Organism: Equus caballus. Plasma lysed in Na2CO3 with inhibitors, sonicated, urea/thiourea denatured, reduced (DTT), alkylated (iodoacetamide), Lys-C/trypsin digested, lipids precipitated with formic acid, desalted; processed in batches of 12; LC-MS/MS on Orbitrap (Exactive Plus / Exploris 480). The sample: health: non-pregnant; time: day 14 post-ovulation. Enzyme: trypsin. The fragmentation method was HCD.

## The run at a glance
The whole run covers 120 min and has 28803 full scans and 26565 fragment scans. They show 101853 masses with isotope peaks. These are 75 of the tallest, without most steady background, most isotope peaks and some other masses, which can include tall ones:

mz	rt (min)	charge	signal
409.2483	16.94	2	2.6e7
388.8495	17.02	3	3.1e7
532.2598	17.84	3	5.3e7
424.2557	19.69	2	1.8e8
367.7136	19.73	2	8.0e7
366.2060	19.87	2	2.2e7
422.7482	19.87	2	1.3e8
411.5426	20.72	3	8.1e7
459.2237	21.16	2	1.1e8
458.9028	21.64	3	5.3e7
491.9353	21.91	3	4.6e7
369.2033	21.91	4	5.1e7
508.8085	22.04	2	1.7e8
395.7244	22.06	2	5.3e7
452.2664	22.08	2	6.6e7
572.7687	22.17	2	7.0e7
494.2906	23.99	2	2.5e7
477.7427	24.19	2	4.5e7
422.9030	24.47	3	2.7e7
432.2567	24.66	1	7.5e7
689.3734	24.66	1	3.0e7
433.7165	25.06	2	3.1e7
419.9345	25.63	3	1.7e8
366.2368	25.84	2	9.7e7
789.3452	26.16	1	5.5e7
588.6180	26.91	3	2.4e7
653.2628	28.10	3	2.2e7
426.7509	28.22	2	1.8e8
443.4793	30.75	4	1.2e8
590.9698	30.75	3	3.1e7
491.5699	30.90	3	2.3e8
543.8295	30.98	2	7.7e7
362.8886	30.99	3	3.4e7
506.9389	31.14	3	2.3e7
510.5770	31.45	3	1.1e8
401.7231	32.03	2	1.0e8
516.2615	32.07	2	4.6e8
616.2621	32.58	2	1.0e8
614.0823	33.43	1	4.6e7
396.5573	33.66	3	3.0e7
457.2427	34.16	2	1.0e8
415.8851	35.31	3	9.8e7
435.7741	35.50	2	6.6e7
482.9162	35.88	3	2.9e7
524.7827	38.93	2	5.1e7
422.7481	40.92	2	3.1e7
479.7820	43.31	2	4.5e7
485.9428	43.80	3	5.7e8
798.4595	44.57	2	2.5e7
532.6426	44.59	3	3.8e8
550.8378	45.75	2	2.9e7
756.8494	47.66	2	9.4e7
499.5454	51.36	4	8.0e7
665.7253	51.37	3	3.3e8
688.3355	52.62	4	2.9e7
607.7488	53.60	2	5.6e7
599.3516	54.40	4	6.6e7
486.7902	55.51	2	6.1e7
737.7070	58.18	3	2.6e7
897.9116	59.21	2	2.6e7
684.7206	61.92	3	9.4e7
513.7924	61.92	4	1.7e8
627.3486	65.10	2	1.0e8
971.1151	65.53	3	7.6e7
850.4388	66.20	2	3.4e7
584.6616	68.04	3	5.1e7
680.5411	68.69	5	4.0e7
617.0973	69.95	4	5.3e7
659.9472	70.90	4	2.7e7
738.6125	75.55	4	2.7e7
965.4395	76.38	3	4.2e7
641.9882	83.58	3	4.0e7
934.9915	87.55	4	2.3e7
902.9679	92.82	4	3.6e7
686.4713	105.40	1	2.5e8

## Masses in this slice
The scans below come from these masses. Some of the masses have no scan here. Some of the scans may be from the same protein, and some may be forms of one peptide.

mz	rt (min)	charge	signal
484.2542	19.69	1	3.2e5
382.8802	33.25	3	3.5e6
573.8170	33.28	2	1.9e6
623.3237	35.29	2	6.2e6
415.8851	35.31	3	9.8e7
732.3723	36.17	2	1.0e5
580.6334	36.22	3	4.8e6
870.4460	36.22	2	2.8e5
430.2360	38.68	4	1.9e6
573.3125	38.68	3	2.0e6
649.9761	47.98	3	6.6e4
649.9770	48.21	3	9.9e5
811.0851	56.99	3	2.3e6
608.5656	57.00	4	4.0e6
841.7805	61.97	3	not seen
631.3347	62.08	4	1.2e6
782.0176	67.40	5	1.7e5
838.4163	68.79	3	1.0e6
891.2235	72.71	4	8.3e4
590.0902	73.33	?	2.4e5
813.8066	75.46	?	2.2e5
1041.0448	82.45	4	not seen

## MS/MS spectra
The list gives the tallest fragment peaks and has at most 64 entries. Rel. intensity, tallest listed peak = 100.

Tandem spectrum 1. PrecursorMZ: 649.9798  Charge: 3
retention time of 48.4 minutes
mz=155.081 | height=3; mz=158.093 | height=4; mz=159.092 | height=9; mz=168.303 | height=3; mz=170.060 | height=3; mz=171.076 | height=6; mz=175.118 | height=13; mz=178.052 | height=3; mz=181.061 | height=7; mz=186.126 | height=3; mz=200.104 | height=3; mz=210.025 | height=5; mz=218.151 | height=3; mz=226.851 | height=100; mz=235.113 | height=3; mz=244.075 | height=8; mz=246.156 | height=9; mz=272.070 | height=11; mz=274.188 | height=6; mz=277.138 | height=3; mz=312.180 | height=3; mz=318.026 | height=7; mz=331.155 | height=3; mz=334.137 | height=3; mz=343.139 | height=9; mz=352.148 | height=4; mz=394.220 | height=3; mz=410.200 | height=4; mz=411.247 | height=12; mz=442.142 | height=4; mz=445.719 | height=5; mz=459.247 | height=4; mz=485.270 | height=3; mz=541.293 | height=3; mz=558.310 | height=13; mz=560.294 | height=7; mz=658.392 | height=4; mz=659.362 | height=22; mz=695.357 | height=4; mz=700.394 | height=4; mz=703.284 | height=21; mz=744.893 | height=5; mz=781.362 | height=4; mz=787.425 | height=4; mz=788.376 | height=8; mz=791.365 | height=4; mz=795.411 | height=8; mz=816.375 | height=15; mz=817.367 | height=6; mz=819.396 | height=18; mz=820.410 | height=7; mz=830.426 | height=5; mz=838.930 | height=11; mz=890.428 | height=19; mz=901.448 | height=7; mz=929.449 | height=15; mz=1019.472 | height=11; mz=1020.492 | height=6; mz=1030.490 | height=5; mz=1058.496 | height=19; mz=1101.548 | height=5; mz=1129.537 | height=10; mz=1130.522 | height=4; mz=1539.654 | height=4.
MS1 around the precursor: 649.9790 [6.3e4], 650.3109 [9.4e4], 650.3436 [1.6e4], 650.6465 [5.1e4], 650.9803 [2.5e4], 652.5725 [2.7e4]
Sequences that fit:
1. (-17.03)-QC(+57.02)STSRLLEAC(+57.02)TFHRV, high, 99%
Source protein: Serotransferrin (TF, P27425)
What each peak is:
y2: 274.188
y3: 411.247
y4: 558.310
y5: 659.362
y6: 819.396
y6²⁺: 410.200
y7: 890.428
y7²⁺: 445.719
y8: 1019.472
y12²⁺: 744.893
y13²⁺: 795.411
y14²⁺: 838.930
b2: 272.070
b6: 703.284
b6²⁺: 352.148
b7: 816.375
b8: 929.449
b9: 1058.496
b10: 1129.537
y3-NH3: 394.220
y4-NH3: 541.293
y14-NH3²⁺: 830.426
b4-H2O: 442.142
b6-H2O²⁺: 343.139
a2: 244.075
a7: 788.376

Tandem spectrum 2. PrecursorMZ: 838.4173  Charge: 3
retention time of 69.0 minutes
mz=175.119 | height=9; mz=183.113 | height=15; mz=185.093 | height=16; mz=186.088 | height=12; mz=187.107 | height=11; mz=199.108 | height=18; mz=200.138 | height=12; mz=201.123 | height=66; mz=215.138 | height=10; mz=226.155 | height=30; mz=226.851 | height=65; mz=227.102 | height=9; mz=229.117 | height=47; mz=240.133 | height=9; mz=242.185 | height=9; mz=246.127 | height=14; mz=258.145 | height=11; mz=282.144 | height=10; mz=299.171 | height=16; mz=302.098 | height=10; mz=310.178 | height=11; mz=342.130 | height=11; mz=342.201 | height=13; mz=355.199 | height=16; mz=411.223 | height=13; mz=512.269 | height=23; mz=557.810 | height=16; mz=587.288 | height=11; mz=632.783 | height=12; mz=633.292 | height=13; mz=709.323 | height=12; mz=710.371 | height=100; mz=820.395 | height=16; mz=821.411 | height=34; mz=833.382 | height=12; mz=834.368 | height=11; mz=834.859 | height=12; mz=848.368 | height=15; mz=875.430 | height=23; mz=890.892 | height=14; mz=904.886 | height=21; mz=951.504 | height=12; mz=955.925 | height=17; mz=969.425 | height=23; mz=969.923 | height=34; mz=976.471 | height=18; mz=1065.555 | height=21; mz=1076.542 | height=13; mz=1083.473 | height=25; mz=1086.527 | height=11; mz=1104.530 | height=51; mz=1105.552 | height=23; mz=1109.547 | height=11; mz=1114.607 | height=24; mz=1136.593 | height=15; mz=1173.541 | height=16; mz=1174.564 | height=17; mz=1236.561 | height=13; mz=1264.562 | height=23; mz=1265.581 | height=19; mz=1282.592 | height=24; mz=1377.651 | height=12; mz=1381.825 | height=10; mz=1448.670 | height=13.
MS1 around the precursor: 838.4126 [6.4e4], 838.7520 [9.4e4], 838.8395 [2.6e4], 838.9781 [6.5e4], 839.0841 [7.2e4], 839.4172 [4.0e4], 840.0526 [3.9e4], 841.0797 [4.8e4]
Sequences that fit:
1. DLLFRDDTQC(+57.02)LANLQPTTTYK, high, 99%
Source protein: Serotransferrin (TF, P27425)
What each peak is:
y2: 310.178
y3: 411.223
y4: 512.269
y6: 710.371
y8: 951.504
y9: 1065.555
y10: 1136.593
y18²⁺: 1086.527
b2: 229.117
b3: 342.201
b7: 875.430
b8: 976.471
b9: 1104.530
b10: 1264.562
b10²⁺: 632.783
b11: 1377.651
b12: 1448.670
a2: 201.123
a9: 1076.542
a10: 1236.561
internal AN: 186.088
internal PT: 199.108
internal LAN: 299.171

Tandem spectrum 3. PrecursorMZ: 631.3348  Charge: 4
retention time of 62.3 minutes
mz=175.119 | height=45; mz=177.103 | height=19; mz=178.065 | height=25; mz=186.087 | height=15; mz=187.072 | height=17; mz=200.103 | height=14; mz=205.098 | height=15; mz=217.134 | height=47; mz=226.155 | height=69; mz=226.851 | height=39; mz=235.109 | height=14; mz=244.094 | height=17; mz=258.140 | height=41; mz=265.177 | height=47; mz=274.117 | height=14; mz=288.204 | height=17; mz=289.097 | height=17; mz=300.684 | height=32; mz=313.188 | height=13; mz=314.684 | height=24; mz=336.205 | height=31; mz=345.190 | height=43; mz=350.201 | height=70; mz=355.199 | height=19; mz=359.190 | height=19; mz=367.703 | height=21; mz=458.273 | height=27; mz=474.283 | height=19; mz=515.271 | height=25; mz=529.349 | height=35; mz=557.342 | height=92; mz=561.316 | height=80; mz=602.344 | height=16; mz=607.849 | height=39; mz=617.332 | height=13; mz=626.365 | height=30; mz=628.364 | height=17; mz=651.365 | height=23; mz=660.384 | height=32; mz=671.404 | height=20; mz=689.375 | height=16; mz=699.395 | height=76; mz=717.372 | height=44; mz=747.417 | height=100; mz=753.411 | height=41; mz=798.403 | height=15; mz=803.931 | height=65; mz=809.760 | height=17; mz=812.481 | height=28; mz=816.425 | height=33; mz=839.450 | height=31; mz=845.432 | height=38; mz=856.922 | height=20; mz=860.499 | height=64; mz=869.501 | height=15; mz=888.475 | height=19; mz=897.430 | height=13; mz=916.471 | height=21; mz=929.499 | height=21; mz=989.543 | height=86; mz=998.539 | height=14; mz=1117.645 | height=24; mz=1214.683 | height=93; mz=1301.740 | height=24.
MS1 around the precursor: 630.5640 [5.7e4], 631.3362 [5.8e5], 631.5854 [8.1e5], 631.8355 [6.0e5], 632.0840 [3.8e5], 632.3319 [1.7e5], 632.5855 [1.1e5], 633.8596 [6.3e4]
Sequences that fit:
1. TSRLVC(+57.02)QATGFSPKEISVSWLR, high, 99%
Source protein: Ig mu chain C region (IGHM, A0A3Q2H908)
What each peak is:
y1: 175.119
y2: 288.204
y3: 474.283
y4: 561.316
y5: 660.384
y6: 747.417
y7: 860.499
y8: 989.543
y9: 1117.645
y10: 1214.683
y10²⁺: 607.849
y11²⁺: 651.365
y13²⁺: 753.411
y14²⁺: 803.931
y15²⁺: 839.450
b3: 345.190
b4: 458.273
b5: 557.342
b6: 717.372
b6²⁺: 359.190
b7: 845.432
b8: 916.471
a5: 529.349
a6: 689.375
a8: 888.475
internal GF-CO: 177.103
internal QA: 200.103
internal GF: 205.098
internal PK: 226.155
internal FS: 235.109
internal SW: 274.117
internal C(+57.02)Q: 289.097
internal SPK: 313.188
internal PKE: 355.199

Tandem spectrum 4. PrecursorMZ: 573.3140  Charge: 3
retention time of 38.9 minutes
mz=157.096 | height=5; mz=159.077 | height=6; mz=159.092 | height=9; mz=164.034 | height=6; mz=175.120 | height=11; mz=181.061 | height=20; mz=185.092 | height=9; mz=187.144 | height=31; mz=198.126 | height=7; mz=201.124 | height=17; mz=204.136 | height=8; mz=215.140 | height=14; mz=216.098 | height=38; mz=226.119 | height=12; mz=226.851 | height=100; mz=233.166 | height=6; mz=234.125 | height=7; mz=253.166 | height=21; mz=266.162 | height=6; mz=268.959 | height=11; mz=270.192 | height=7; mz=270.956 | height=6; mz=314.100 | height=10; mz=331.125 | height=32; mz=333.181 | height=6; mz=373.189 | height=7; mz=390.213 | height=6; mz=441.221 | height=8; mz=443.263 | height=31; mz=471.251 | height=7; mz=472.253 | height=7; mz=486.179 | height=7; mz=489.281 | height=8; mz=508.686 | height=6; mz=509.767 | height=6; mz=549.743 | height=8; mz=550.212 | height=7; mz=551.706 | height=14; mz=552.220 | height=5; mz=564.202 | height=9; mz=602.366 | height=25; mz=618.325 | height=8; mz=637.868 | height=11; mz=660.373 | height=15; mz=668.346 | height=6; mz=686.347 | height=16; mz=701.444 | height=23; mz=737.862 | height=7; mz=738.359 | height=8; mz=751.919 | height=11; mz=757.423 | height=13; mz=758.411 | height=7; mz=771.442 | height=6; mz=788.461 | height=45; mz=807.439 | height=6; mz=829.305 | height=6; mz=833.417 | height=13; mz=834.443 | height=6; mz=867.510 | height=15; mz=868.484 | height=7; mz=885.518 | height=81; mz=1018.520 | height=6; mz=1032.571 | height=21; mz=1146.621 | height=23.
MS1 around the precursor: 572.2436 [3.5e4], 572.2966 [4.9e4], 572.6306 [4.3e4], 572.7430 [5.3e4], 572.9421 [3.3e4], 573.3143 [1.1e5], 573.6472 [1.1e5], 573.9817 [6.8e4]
Sequences that fit:
1. SQDIKNFPSVLREGK, high, 99%
Source protein: Ig mu chain C region (IGHM, A0A3Q2H908)
What each peak is:
y2: 204.136
y3: 333.181
y4: 489.281
y5: 602.366
y6: 701.444
y7: 788.461
y8: 885.518
y8²⁺: 443.263
y9: 1032.571
y10: 1146.621
y11²⁺: 637.868
y13²⁺: 751.919
b2: 216.098
b3: 331.125
b6: 686.347
b7: 833.417
y4-NH3: 472.253
y7-NH3: 771.442
y8-H2O: 867.510
y8-NH3: 868.484
y14-NH3²⁺: 807.439
b3-NH3: 314.100
b6-H2O: 668.346
internal PS-CO: 157.096
internal PS: 185.092
internal LR: 270.192
internal KNF: 390.213

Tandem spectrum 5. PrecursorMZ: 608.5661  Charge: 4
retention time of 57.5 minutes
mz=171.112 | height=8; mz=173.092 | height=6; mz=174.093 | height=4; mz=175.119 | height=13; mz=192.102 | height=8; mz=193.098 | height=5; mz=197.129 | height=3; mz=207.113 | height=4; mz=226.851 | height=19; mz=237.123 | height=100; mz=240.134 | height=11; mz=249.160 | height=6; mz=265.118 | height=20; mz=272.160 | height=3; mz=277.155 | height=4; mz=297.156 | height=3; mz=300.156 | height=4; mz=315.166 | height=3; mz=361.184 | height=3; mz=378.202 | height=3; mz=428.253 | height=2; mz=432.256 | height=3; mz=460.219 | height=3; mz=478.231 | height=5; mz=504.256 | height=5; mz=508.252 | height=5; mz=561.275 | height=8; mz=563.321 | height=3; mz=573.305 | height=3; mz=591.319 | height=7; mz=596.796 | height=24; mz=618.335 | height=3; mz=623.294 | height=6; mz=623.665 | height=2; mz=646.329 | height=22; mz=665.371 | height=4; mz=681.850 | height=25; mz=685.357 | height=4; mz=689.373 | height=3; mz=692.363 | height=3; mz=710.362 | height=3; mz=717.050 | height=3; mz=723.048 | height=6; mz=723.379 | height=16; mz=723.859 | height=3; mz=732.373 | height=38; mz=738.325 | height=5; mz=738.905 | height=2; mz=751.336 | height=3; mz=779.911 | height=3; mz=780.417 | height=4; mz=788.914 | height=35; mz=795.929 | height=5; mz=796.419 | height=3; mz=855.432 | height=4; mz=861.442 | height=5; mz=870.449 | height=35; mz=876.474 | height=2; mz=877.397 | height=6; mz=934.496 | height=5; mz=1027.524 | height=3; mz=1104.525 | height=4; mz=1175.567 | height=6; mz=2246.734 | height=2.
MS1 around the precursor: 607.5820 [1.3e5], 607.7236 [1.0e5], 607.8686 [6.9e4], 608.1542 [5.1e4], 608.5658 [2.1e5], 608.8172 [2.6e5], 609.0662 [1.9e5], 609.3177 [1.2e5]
Sequences that fit:
1. TYLGEKYLTAVANLRQC(+57.02)STSR, high, 99%
Source protein: Serotransferrin (TF, P27425)
What each peak is:
y1: 175.119
y6: 738.325
y8²⁺: 504.256
y9²⁺: 561.275
y10²⁺: 596.796
y11²⁺: 646.329
y12²⁺: 681.850
y13²⁺: 732.373
y14²⁺: 788.914
y15²⁺: 870.449
y16²⁺: 934.496
y18²⁺: 1027.524
y18³⁺: 685.357
y19³⁺: 723.048
b2: 265.118
b3: 378.202
b6: 692.363
b7: 855.432
y7-NH3: 877.397
y9-NH3: 1104.525
y10-NH3: 1175.567
y13-NH3²⁺: 723.859
y14-H2O²⁺: 779.911
y15-H2O²⁺: 861.442
a2: 237.123
internal LG: 171.112
internal TA: 173.092
internal YL-CO: 249.160
internal TAV: 272.160
internal YL: 277.155
internal GEK-H2O: 297.156
internal LGE: 300.156
internal GEK: 315.166
internal LGEK: 428.253
internal GEKY: 478.231
y14-H2O²⁺ 13C: 780.417

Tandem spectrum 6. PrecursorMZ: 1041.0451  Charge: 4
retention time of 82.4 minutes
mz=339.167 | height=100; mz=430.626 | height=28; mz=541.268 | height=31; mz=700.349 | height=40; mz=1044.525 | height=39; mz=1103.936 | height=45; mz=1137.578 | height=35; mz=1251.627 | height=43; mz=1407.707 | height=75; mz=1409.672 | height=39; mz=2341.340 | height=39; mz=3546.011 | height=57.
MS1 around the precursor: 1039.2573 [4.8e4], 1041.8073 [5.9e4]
Sequences that fit: no peptide assigned

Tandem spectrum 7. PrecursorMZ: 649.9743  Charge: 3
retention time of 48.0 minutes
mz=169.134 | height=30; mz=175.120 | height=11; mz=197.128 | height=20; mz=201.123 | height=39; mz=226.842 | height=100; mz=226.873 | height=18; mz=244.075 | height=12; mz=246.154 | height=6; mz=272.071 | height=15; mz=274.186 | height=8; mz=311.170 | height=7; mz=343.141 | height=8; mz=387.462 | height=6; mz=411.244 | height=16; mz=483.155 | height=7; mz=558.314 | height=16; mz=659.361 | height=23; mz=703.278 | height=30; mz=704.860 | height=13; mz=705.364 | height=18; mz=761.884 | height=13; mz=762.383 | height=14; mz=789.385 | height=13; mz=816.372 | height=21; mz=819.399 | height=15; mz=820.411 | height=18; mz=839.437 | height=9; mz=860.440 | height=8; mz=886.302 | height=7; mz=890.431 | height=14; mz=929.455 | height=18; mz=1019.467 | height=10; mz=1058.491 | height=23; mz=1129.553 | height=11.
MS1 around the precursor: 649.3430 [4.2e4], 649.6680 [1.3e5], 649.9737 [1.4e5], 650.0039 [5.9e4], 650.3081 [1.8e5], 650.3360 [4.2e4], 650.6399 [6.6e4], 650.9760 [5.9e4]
Same precursor as scan 1 and at about the same time. The peaks in common include that scan's b10, y2, y3, y4, y5, y6, y7 and y8.
Sequences that fit:
1. (-17.03)-QC(+57.02)STSRLLEAC(+57.02)TFHRV, high, 99%
Source protein: Serotransferrin (TF, P27425)
What each peak is:
y2: 274.186
y3: 411.244
y4: 558.314
y5: 659.361
y6: 819.399
y7: 890.431
y8: 1019.467
b2: 272.071
b6: 703.278
b7: 816.372
b8: 929.455
b9: 1058.491
b10: 1129.553
b6-H2O²⁺: 343.141
a2: 244.075

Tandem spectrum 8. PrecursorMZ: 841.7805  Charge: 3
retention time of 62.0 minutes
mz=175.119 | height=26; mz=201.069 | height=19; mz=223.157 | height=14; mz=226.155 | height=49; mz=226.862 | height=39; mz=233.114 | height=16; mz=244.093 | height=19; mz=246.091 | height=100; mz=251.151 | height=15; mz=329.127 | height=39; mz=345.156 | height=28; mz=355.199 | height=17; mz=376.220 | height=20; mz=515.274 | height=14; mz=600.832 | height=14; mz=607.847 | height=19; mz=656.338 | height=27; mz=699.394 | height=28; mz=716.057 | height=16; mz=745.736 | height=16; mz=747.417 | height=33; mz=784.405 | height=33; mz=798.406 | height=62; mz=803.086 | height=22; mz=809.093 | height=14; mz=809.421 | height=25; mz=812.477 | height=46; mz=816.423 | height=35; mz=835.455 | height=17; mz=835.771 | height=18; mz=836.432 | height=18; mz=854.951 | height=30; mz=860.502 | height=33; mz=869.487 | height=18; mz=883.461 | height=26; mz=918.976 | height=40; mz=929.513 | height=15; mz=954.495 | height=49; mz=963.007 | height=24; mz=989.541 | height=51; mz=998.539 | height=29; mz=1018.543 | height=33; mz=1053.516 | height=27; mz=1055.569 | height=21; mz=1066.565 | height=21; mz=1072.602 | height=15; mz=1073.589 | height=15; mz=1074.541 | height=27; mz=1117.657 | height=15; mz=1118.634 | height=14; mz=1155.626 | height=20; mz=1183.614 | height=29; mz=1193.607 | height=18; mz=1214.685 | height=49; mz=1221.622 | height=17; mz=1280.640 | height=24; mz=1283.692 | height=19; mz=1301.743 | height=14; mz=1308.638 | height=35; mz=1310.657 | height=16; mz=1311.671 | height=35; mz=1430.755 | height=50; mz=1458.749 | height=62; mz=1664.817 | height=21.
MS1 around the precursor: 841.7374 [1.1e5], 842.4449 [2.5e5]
Sequences that fit:
1. TSRLVC(+57.02)QATGFSPKEISVSWLR via the M+1 peak, fairly high, 90%
Source protein: Ig mu chain C region (IGHM, A0A3Q2H908)
What each peak is:
y1: 175.119
y6: 747.417
y7: 860.502
y8: 989.541
y9: 1117.657
y10: 1214.685
y10²⁺: 607.847
y11: 1301.743
b10: 1074.541
b11: 1221.622
b12: 1308.638
y11-H2O: 1283.692
y12-H2O: 1430.755
a11: 1193.607
a12: 1280.640
parent-H2O³⁺: 835.455
parent-NH3³⁺: 835.771
internal PKE: 355.199

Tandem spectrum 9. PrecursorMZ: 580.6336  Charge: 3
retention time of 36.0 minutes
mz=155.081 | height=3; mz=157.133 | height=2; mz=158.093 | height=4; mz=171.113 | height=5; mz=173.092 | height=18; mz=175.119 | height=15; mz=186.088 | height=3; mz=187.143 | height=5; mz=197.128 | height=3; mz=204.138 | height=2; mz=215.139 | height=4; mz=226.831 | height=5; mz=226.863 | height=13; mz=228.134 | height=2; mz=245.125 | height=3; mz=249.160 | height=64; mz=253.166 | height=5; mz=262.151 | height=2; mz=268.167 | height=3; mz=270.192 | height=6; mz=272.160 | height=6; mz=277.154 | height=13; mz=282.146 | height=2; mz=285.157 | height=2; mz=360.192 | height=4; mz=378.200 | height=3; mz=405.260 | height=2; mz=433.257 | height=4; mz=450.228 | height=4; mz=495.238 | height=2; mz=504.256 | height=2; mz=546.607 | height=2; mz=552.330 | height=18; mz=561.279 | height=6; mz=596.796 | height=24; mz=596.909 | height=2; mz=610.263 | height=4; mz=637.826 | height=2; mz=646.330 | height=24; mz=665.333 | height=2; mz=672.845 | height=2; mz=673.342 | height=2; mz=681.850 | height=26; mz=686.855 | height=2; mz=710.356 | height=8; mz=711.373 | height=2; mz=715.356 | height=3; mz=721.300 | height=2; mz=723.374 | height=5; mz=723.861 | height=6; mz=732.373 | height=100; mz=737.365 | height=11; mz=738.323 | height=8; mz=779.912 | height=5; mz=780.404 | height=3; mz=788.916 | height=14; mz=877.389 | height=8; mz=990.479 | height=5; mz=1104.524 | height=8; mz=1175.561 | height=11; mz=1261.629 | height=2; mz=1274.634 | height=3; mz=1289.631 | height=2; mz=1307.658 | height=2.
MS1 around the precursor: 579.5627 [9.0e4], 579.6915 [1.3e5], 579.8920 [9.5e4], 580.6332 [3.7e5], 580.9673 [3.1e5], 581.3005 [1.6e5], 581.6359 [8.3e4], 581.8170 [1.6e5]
Relative to scan 5, the neutral mass is about 691.36 Da lighter. Shared peaks include scan 5's y6, y8²⁺, y9²⁺, y10²⁺, y11²⁺, y12²⁺, y13²⁺ and y14²⁺.
Sequences that fit:
1. YLTAVANLRQC(+57.02)STSR, high, 99%
Source protein: Serotransferrin (TF, P27425)
What each peak is:
y1: 175.119
y2: 262.151
y4: 450.228
y5: 610.263
y6: 738.323
y8²⁺: 504.256
y9²⁺: 561.279
y10²⁺: 596.796
y11²⁺: 646.330
y12²⁺: 681.850
y13²⁺: 732.373
y14²⁺: 788.916
b2: 277.154
b3: 378.200
y1-NH3: 158.093
y2-NH3: 245.125
y6-NH3: 721.300
y7-NH3: 877.389
y8-NH3: 990.479
y9-NH3: 1104.524
y10-NH3: 1175.561
y11-NH3: 1274.634
y12-H2O²⁺: 672.845
y12-NH3²⁺: 673.342
y13-H2O²⁺: 723.374
y13-NH3²⁺: 723.861
y14-H2O²⁺: 779.912
y14-NH3²⁺: 780.404
b3-H2O: 360.192
a2: 249.160
internal TA-H2O: 155.081
internal AV: 171.113
internal TA: 173.092
internal AN: 186.088
internal LT-CO: 187.143
internal LT-H2O: 197.128
internal LT: 215.139
internal NL: 228.134
internal LR: 270.192
internal TAV: 272.160
internal VAN: 285.157

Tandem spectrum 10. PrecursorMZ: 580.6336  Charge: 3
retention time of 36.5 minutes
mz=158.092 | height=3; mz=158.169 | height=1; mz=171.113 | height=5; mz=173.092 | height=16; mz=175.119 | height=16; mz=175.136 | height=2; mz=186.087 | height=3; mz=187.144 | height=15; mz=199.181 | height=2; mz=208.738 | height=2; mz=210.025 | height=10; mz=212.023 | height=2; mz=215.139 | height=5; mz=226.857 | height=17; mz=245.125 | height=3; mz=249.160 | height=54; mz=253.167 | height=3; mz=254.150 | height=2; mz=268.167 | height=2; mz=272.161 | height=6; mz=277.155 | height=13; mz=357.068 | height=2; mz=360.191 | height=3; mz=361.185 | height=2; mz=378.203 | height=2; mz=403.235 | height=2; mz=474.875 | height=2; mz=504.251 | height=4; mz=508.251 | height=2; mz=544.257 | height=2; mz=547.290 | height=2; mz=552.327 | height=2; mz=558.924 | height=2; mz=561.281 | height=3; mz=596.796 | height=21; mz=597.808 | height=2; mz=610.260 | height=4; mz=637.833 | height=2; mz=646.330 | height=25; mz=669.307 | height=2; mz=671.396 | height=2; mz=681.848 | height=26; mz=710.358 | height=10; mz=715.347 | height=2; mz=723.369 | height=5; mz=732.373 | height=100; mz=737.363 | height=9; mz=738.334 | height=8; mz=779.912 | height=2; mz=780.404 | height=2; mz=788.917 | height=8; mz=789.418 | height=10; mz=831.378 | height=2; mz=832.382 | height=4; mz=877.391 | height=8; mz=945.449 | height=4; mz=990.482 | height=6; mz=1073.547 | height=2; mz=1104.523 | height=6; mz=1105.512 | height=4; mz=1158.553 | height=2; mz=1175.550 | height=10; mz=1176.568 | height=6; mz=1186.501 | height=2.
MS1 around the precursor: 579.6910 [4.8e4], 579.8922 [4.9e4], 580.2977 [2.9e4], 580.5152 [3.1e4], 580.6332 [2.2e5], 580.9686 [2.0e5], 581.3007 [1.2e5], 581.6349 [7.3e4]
The same precursor as scan 9. Shared peaks include scan 9's y5, y8²⁺, y9²⁺, y10²⁺, y11²⁺, y12²⁺, y13²⁺ and y14²⁺.
Sequences that fit:
1. YLTAVANLRQC(+57.02)STSR, high, 99%
Source protein: Serotransferrin (TF, P27425)
What each peak is:
y1: 175.119
y5: 610.260
y8²⁺: 504.251
y9²⁺: 561.281
y10²⁺: 596.796
y11²⁺: 646.330
y12²⁺: 681.848
y13²⁺: 732.373
y14²⁺: 788.917
b2: 277.155
b3: 378.203
y1-NH3: 158.092
y2-NH3: 245.125
y7-NH3: 877.391
y8-NH3: 990.482
y9-NH3: 1104.523
y10-NH3: 1175.550
y13-H2O²⁺: 723.369
y14-H2O²⁺: 779.912
y14-NH3²⁺: 780.404
b3-H2O: 360.191
a2: 249.160
internal AV: 171.113
internal TA: 173.092
internal AN: 186.087
internal LT-CO: 187.144
internal LT: 215.139
internal TAV-H2O: 254.150
internal TAV: 272.161
y14²⁺ 13C: 789.418

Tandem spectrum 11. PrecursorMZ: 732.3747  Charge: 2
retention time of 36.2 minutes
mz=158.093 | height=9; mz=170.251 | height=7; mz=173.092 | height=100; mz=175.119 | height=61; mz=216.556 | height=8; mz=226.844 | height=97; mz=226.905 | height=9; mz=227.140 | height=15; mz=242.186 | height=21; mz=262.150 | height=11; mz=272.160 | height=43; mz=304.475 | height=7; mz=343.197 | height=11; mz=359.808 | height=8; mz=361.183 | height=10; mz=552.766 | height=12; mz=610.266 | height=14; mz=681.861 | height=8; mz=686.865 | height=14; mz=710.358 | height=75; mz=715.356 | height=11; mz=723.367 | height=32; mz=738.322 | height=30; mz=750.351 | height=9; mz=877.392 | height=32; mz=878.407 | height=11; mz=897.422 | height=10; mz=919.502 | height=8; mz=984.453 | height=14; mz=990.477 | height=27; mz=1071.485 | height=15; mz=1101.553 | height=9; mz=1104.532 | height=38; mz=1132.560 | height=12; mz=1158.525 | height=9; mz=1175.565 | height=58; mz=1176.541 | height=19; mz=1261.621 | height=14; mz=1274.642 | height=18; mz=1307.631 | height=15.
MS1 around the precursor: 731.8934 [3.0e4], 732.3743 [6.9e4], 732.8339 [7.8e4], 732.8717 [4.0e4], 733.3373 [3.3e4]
Against scan 9, the neutral mass is about 276.14 Da lighter. Shared peaks include scan 9's y1, y2, y5 and y6.
Sequences that fit:
1. TAVANLRQC(+57.02)STSR, high, 99%
Source protein: Serotransferrin (TF, P27425)
What each peak is:
y1: 175.119
y2: 262.150
y5: 610.266
y6: 738.322
b2: 173.092
b3: 272.160
b4: 343.197
b10: 1101.553
y1-NH3: 158.093
y7-NH3: 877.392
y8-NH3: 990.477
y9-NH3: 1104.532
y9-NH3²⁺: 552.766
y10-NH3: 1175.565
y11-NH3: 1274.642
parent-H2O²⁺: 723.367

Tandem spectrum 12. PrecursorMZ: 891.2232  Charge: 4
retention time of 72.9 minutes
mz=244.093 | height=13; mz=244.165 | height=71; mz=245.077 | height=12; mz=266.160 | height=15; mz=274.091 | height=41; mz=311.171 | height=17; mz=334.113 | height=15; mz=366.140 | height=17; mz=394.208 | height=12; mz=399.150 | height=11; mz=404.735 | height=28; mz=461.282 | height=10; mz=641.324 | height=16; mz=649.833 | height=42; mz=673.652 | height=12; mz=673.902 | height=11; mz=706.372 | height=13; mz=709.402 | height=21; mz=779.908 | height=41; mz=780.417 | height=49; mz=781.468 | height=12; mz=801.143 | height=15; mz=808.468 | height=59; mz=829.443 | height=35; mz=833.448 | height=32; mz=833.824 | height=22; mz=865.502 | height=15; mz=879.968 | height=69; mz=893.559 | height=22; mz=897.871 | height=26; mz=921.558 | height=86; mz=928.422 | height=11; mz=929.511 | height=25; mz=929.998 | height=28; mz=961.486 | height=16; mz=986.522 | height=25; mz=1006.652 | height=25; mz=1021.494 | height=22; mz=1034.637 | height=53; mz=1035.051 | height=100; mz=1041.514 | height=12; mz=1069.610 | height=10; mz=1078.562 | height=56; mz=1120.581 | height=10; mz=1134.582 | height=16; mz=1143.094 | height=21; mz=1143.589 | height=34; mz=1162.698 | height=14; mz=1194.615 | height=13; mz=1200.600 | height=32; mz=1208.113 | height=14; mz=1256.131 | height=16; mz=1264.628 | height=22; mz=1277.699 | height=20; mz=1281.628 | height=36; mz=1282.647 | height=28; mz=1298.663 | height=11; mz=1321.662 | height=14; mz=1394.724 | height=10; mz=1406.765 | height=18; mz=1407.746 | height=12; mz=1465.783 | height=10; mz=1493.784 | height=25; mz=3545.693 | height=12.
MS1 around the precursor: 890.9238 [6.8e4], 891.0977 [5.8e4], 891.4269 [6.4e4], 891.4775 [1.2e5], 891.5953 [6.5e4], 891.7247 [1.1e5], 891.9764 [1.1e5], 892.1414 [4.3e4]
Sequences that fit:
1. VEVRPQVLIQDESPNVTVFIPPRDAFTGPGQR, fairly high, 90%
Source protein: Ig mu chain C region (IGHM, A0A3Q2H908)
What each peak is:
y12: 1298.663
y12²⁺: 649.833
y13²⁺: 706.372
y14²⁺: 779.908
y15²⁺: 829.443
y16²⁺: 879.968
y17²⁺: 929.511
y18²⁺: 986.522
y19²⁺: 1035.051
y20²⁺: 1078.562
y21²⁺: 1143.094
y22²⁺: 1200.600
y23²⁺: 1264.628
b6: 709.402
b7: 808.468
b7²⁺: 404.735
b8: 921.558
b8²⁺: 461.282
b9: 1034.637
b10: 1162.698
b11: 1277.699
b12: 1406.765
b13: 1493.784
y12-NH3: 1281.628
y12-NH3²⁺: 641.324
y13-NH3: 1394.724
y21-NH3²⁺: 1134.582
y23-NH3²⁺: 1256.131
b26-NH3²⁺: 1465.783
a8: 893.559
internal QD: 244.093
internal DE: 245.077
internal PNV: 311.171
y14²⁺ 13C: 780.417
y21²⁺ 13C: 1143.589

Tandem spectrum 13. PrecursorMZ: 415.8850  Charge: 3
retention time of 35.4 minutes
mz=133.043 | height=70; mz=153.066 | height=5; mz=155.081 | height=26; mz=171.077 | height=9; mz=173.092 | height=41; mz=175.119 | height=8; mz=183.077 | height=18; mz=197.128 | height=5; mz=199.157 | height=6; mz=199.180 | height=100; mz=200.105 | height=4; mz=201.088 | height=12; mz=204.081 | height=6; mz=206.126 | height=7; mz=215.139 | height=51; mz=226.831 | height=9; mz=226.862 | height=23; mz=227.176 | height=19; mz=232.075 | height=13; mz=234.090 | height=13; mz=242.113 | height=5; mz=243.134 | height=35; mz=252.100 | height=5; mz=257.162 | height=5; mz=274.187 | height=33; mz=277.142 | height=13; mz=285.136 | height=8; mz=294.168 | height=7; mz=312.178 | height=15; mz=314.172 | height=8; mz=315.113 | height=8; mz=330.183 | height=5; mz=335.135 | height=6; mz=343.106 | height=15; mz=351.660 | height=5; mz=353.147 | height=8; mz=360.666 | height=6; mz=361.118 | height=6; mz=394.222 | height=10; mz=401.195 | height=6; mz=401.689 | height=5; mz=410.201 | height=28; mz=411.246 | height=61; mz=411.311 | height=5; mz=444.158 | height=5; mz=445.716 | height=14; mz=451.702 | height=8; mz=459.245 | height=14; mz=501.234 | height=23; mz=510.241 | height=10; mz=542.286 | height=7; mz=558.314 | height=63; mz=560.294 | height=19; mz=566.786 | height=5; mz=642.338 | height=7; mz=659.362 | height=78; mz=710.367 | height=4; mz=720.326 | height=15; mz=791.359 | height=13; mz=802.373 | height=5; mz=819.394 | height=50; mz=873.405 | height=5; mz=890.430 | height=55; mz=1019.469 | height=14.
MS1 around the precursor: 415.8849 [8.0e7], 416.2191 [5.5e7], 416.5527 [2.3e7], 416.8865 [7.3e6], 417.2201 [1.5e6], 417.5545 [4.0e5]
Compared with scan 7, the neutral mass is about 702.27 Da lighter. The peaks in common include scan 7's y2, y3, y4, y5, y6, y7 and y8.
Sequences that fit:
1. LLEAC(+57.02)TFHRV, high, 99%
Source protein: Serotransferrin (TF, P27425)
What each peak is:
y2: 274.187
y3: 411.246
y3²⁺: 206.126
y4: 558.314
y5: 659.362
y5²⁺: 330.183
y6: 819.394
y6²⁺: 410.201
y7: 890.430
y7²⁺: 445.716
y8: 1019.469
y8²⁺: 510.241
y9²⁺: 566.786
b2: 227.176
y2-NH3: 257.162
y3-NH3: 394.222
y5-NH3: 642.338
y6-NH3: 802.373
y6-H2O²⁺: 401.195
y6-NH3²⁺: 401.689
y7-NH3: 873.405
y8-H2O²⁺: 501.234
a2: 199.180
internal EA-CO: 173.092
internal EA-H2O: 183.077
internal EA: 201.088
internal AC(+57.02)-CO: 204.081
internal LE-CO: 215.139
internal AC(+57.02): 232.075
internal LE: 243.134
internal FH: 285.136
internal HR: 294.168
internal LEA: 314.172
internal EAC(+57.02)-H2O: 343.106
internal EAC(+57.02): 361.118
internal TFHR: 542.286
immonium C(cam): 133.043

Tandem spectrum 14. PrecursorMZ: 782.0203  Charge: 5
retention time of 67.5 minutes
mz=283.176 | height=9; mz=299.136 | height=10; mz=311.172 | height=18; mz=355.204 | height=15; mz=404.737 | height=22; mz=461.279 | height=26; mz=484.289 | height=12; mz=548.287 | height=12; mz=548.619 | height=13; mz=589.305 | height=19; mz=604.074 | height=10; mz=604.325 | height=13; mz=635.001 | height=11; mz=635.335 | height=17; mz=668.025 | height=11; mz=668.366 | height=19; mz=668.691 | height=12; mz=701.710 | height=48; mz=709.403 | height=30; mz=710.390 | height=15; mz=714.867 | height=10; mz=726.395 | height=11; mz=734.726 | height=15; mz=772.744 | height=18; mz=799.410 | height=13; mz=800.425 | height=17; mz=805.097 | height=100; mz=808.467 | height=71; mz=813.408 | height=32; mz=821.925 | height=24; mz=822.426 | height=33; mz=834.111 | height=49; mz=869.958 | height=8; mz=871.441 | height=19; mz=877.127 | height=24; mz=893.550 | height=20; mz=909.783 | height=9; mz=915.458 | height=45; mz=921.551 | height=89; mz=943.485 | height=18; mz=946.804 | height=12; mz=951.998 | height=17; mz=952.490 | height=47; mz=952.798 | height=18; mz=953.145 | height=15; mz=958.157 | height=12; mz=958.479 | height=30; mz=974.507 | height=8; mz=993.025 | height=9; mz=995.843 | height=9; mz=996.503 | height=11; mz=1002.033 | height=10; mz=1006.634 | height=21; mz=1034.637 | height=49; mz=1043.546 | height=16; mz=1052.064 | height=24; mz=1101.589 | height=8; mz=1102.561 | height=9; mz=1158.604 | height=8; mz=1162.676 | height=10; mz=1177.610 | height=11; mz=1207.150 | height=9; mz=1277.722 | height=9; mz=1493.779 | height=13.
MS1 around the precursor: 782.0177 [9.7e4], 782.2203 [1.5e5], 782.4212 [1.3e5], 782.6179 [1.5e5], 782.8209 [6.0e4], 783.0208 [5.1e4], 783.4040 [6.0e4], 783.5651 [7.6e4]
Compared with scan 12, this peptide measures about 344.20 Da heavier. The peaks in common include scan 12's b7, b7²⁺, b8, b8²⁺, b9, b10, b11 and b13. Moved by the same mass, divided by the ion's charge: that scan's y12²⁺ to 821.925 (y15²⁺ here), y14²⁺ to 951.998 (y17²⁺ here), y16²⁺ to 1052.064 (y19²⁺ here), y17²⁺ to 1101.589 (y20²⁺ here), y18²⁺ to 1158.604 (y21²⁺ here).
Sequences that fit:
1. VEVRPQVLIQDESPNVTVFIPPRDAFTGPGQRTSR, fairly high, 90%
Source protein: Ig mu chain C region (IGHM, A0A3Q2H908)
What each peak is:
y11: 1177.610
y11²⁺: 589.305
y15²⁺: 821.925
y15³⁺: 548.287
y17²⁺: 951.998
y17³⁺: 635.001
y18³⁺: 668.025
y19²⁺: 1052.064
y19³⁺: 701.710
y20²⁺: 1101.589
y20³⁺: 734.726
y21²⁺: 1158.604
y21³⁺: 772.744
y22²⁺: 1207.150
y22³⁺: 805.097
y23³⁺: 834.111
y24³⁺: 877.127
y25³⁺: 915.458
y26³⁺: 958.157
y27³⁺: 995.843
b4: 484.289
b6: 709.403
b6²⁺: 355.204
b7: 808.467
b7²⁺: 404.737
b8: 921.551
b8²⁺: 461.279
b9: 1034.637
b10: 1162.676
b11: 1277.722
b13: 1493.779
y15-NH3²⁺: 813.408
y16-NH3²⁺: 869.958
y17-NH3²⁺: 943.485
y18-NH3²⁺: 993.025
y19-NH3²⁺: 1043.546
internal SPN: 299.136
internal PNV: 311.172
y15³⁺ 13C: 548.619
y17³⁺ 13C: 635.335
y15²⁺ 13C: 822.426

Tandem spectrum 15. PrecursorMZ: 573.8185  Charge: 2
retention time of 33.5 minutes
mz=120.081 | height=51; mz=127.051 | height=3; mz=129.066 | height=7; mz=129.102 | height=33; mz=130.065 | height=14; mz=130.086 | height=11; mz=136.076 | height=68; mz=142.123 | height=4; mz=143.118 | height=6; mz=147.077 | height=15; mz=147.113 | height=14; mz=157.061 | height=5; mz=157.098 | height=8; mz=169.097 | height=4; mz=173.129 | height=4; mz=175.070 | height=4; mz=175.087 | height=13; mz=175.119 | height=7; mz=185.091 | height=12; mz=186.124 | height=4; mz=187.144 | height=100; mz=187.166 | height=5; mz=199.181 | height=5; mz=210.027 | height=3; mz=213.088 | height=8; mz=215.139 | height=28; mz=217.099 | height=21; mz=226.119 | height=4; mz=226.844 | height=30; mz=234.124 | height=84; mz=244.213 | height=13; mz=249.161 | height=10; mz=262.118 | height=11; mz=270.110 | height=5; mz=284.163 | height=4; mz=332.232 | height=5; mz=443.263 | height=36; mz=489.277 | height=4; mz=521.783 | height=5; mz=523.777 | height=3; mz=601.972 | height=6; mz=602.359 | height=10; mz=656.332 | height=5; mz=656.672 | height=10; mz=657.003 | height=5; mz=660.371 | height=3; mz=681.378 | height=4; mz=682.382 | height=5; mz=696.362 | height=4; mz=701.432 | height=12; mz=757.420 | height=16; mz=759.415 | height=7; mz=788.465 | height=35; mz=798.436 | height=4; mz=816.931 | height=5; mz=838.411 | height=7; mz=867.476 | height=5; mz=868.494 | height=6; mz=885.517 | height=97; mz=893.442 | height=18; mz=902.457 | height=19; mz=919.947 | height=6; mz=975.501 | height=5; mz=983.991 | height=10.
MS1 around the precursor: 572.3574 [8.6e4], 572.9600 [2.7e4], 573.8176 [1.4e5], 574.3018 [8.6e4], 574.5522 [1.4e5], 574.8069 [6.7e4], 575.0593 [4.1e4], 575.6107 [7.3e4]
Against scan 4, this peptide measures about 571.30 Da lighter. The peaks in common include that scan's y4, y5, y6, y7, y8 and y8²⁺. Moved by the same mass: scan 4's b7 to 262.118 (b2 here).
Sequences that fit:
1. NFPSVLREGK, high, 99%
Source protein: Ig mu chain C region (IGHM, A0A3Q2H908)
What each peak is:
y1: 147.113
y4: 489.277
y5: 602.359
y6: 701.432
y7: 788.465
y8: 885.517
y8²⁺: 443.263
b2: 262.118
y1-H2O: 129.102
y1-NH3: 130.086
y2-H2O: 186.124
y8-NH3: 868.494
a2: 234.124
internal PSV: 284.163
immonium F: 120.081

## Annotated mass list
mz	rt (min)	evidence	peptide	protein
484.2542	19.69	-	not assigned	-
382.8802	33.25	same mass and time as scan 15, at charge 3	NFPSVLREGK	IGHM
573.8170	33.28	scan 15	NFPSVLREGK	IGHM
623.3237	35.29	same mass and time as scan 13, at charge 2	LLEAC(+57.02)TFHRV	TF
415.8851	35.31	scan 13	LLEAC(+57.02)TFHRV	TF
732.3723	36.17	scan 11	TAVANLRQC(+57.02)STSR	TF
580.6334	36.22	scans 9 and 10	YLTAVANLRQC(+57.02)STSR	TF
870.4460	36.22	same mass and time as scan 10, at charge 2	YLTAVANLRQC(+57.02)STSR	TF
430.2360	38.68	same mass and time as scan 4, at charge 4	SQDIKNFPSVLREGK	IGHM
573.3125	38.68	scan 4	SQDIKNFPSVLREGK	IGHM
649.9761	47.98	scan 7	(-17.03)-QC(+57.02)STSRLLEAC(+57.02)TFHRV	TF
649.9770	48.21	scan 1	(-17.03)-QC(+57.02)STSRLLEAC(+57.02)TFHRV	TF
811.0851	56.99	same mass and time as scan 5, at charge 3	TYLGEKYLTAVANLRQC(+57.02)STSR	TF
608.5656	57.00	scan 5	TYLGEKYLTAVANLRQC(+57.02)STSR	TF
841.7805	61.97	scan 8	TSRLVC(+57.02)QATGFSPKEISVSWLR via the M+1 peak	IGHM
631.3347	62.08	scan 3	TSRLVC(+57.02)QATGFSPKEISVSWLR	IGHM
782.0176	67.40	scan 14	VEVRPQVLIQDESPNVTVFIPPRDAFTGPGQRTSR	IGHM
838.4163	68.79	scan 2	DLLFRDDTQC(+57.02)LANLQPTTTYK	TF
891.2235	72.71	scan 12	VEVRPQVLIQDESPNVTVFIPPRDAFTGPGQR	IGHM
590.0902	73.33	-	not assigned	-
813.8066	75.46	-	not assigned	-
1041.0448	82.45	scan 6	not assigned	-

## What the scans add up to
- Scans 1, 2, 5, 7, 9, 10, 11 and 13: 6 peptides of Serotransferrin (TF, P27425). These scans cover residues 655-706 of its 706 residues.
- Scans 3, 4, 8, 12, 14 and 15: 5 peptides of Ig mu chain C region (IGHM, A0A3Q2H908). These scans cover residues 181-195 and 224-277 of its 601 residues.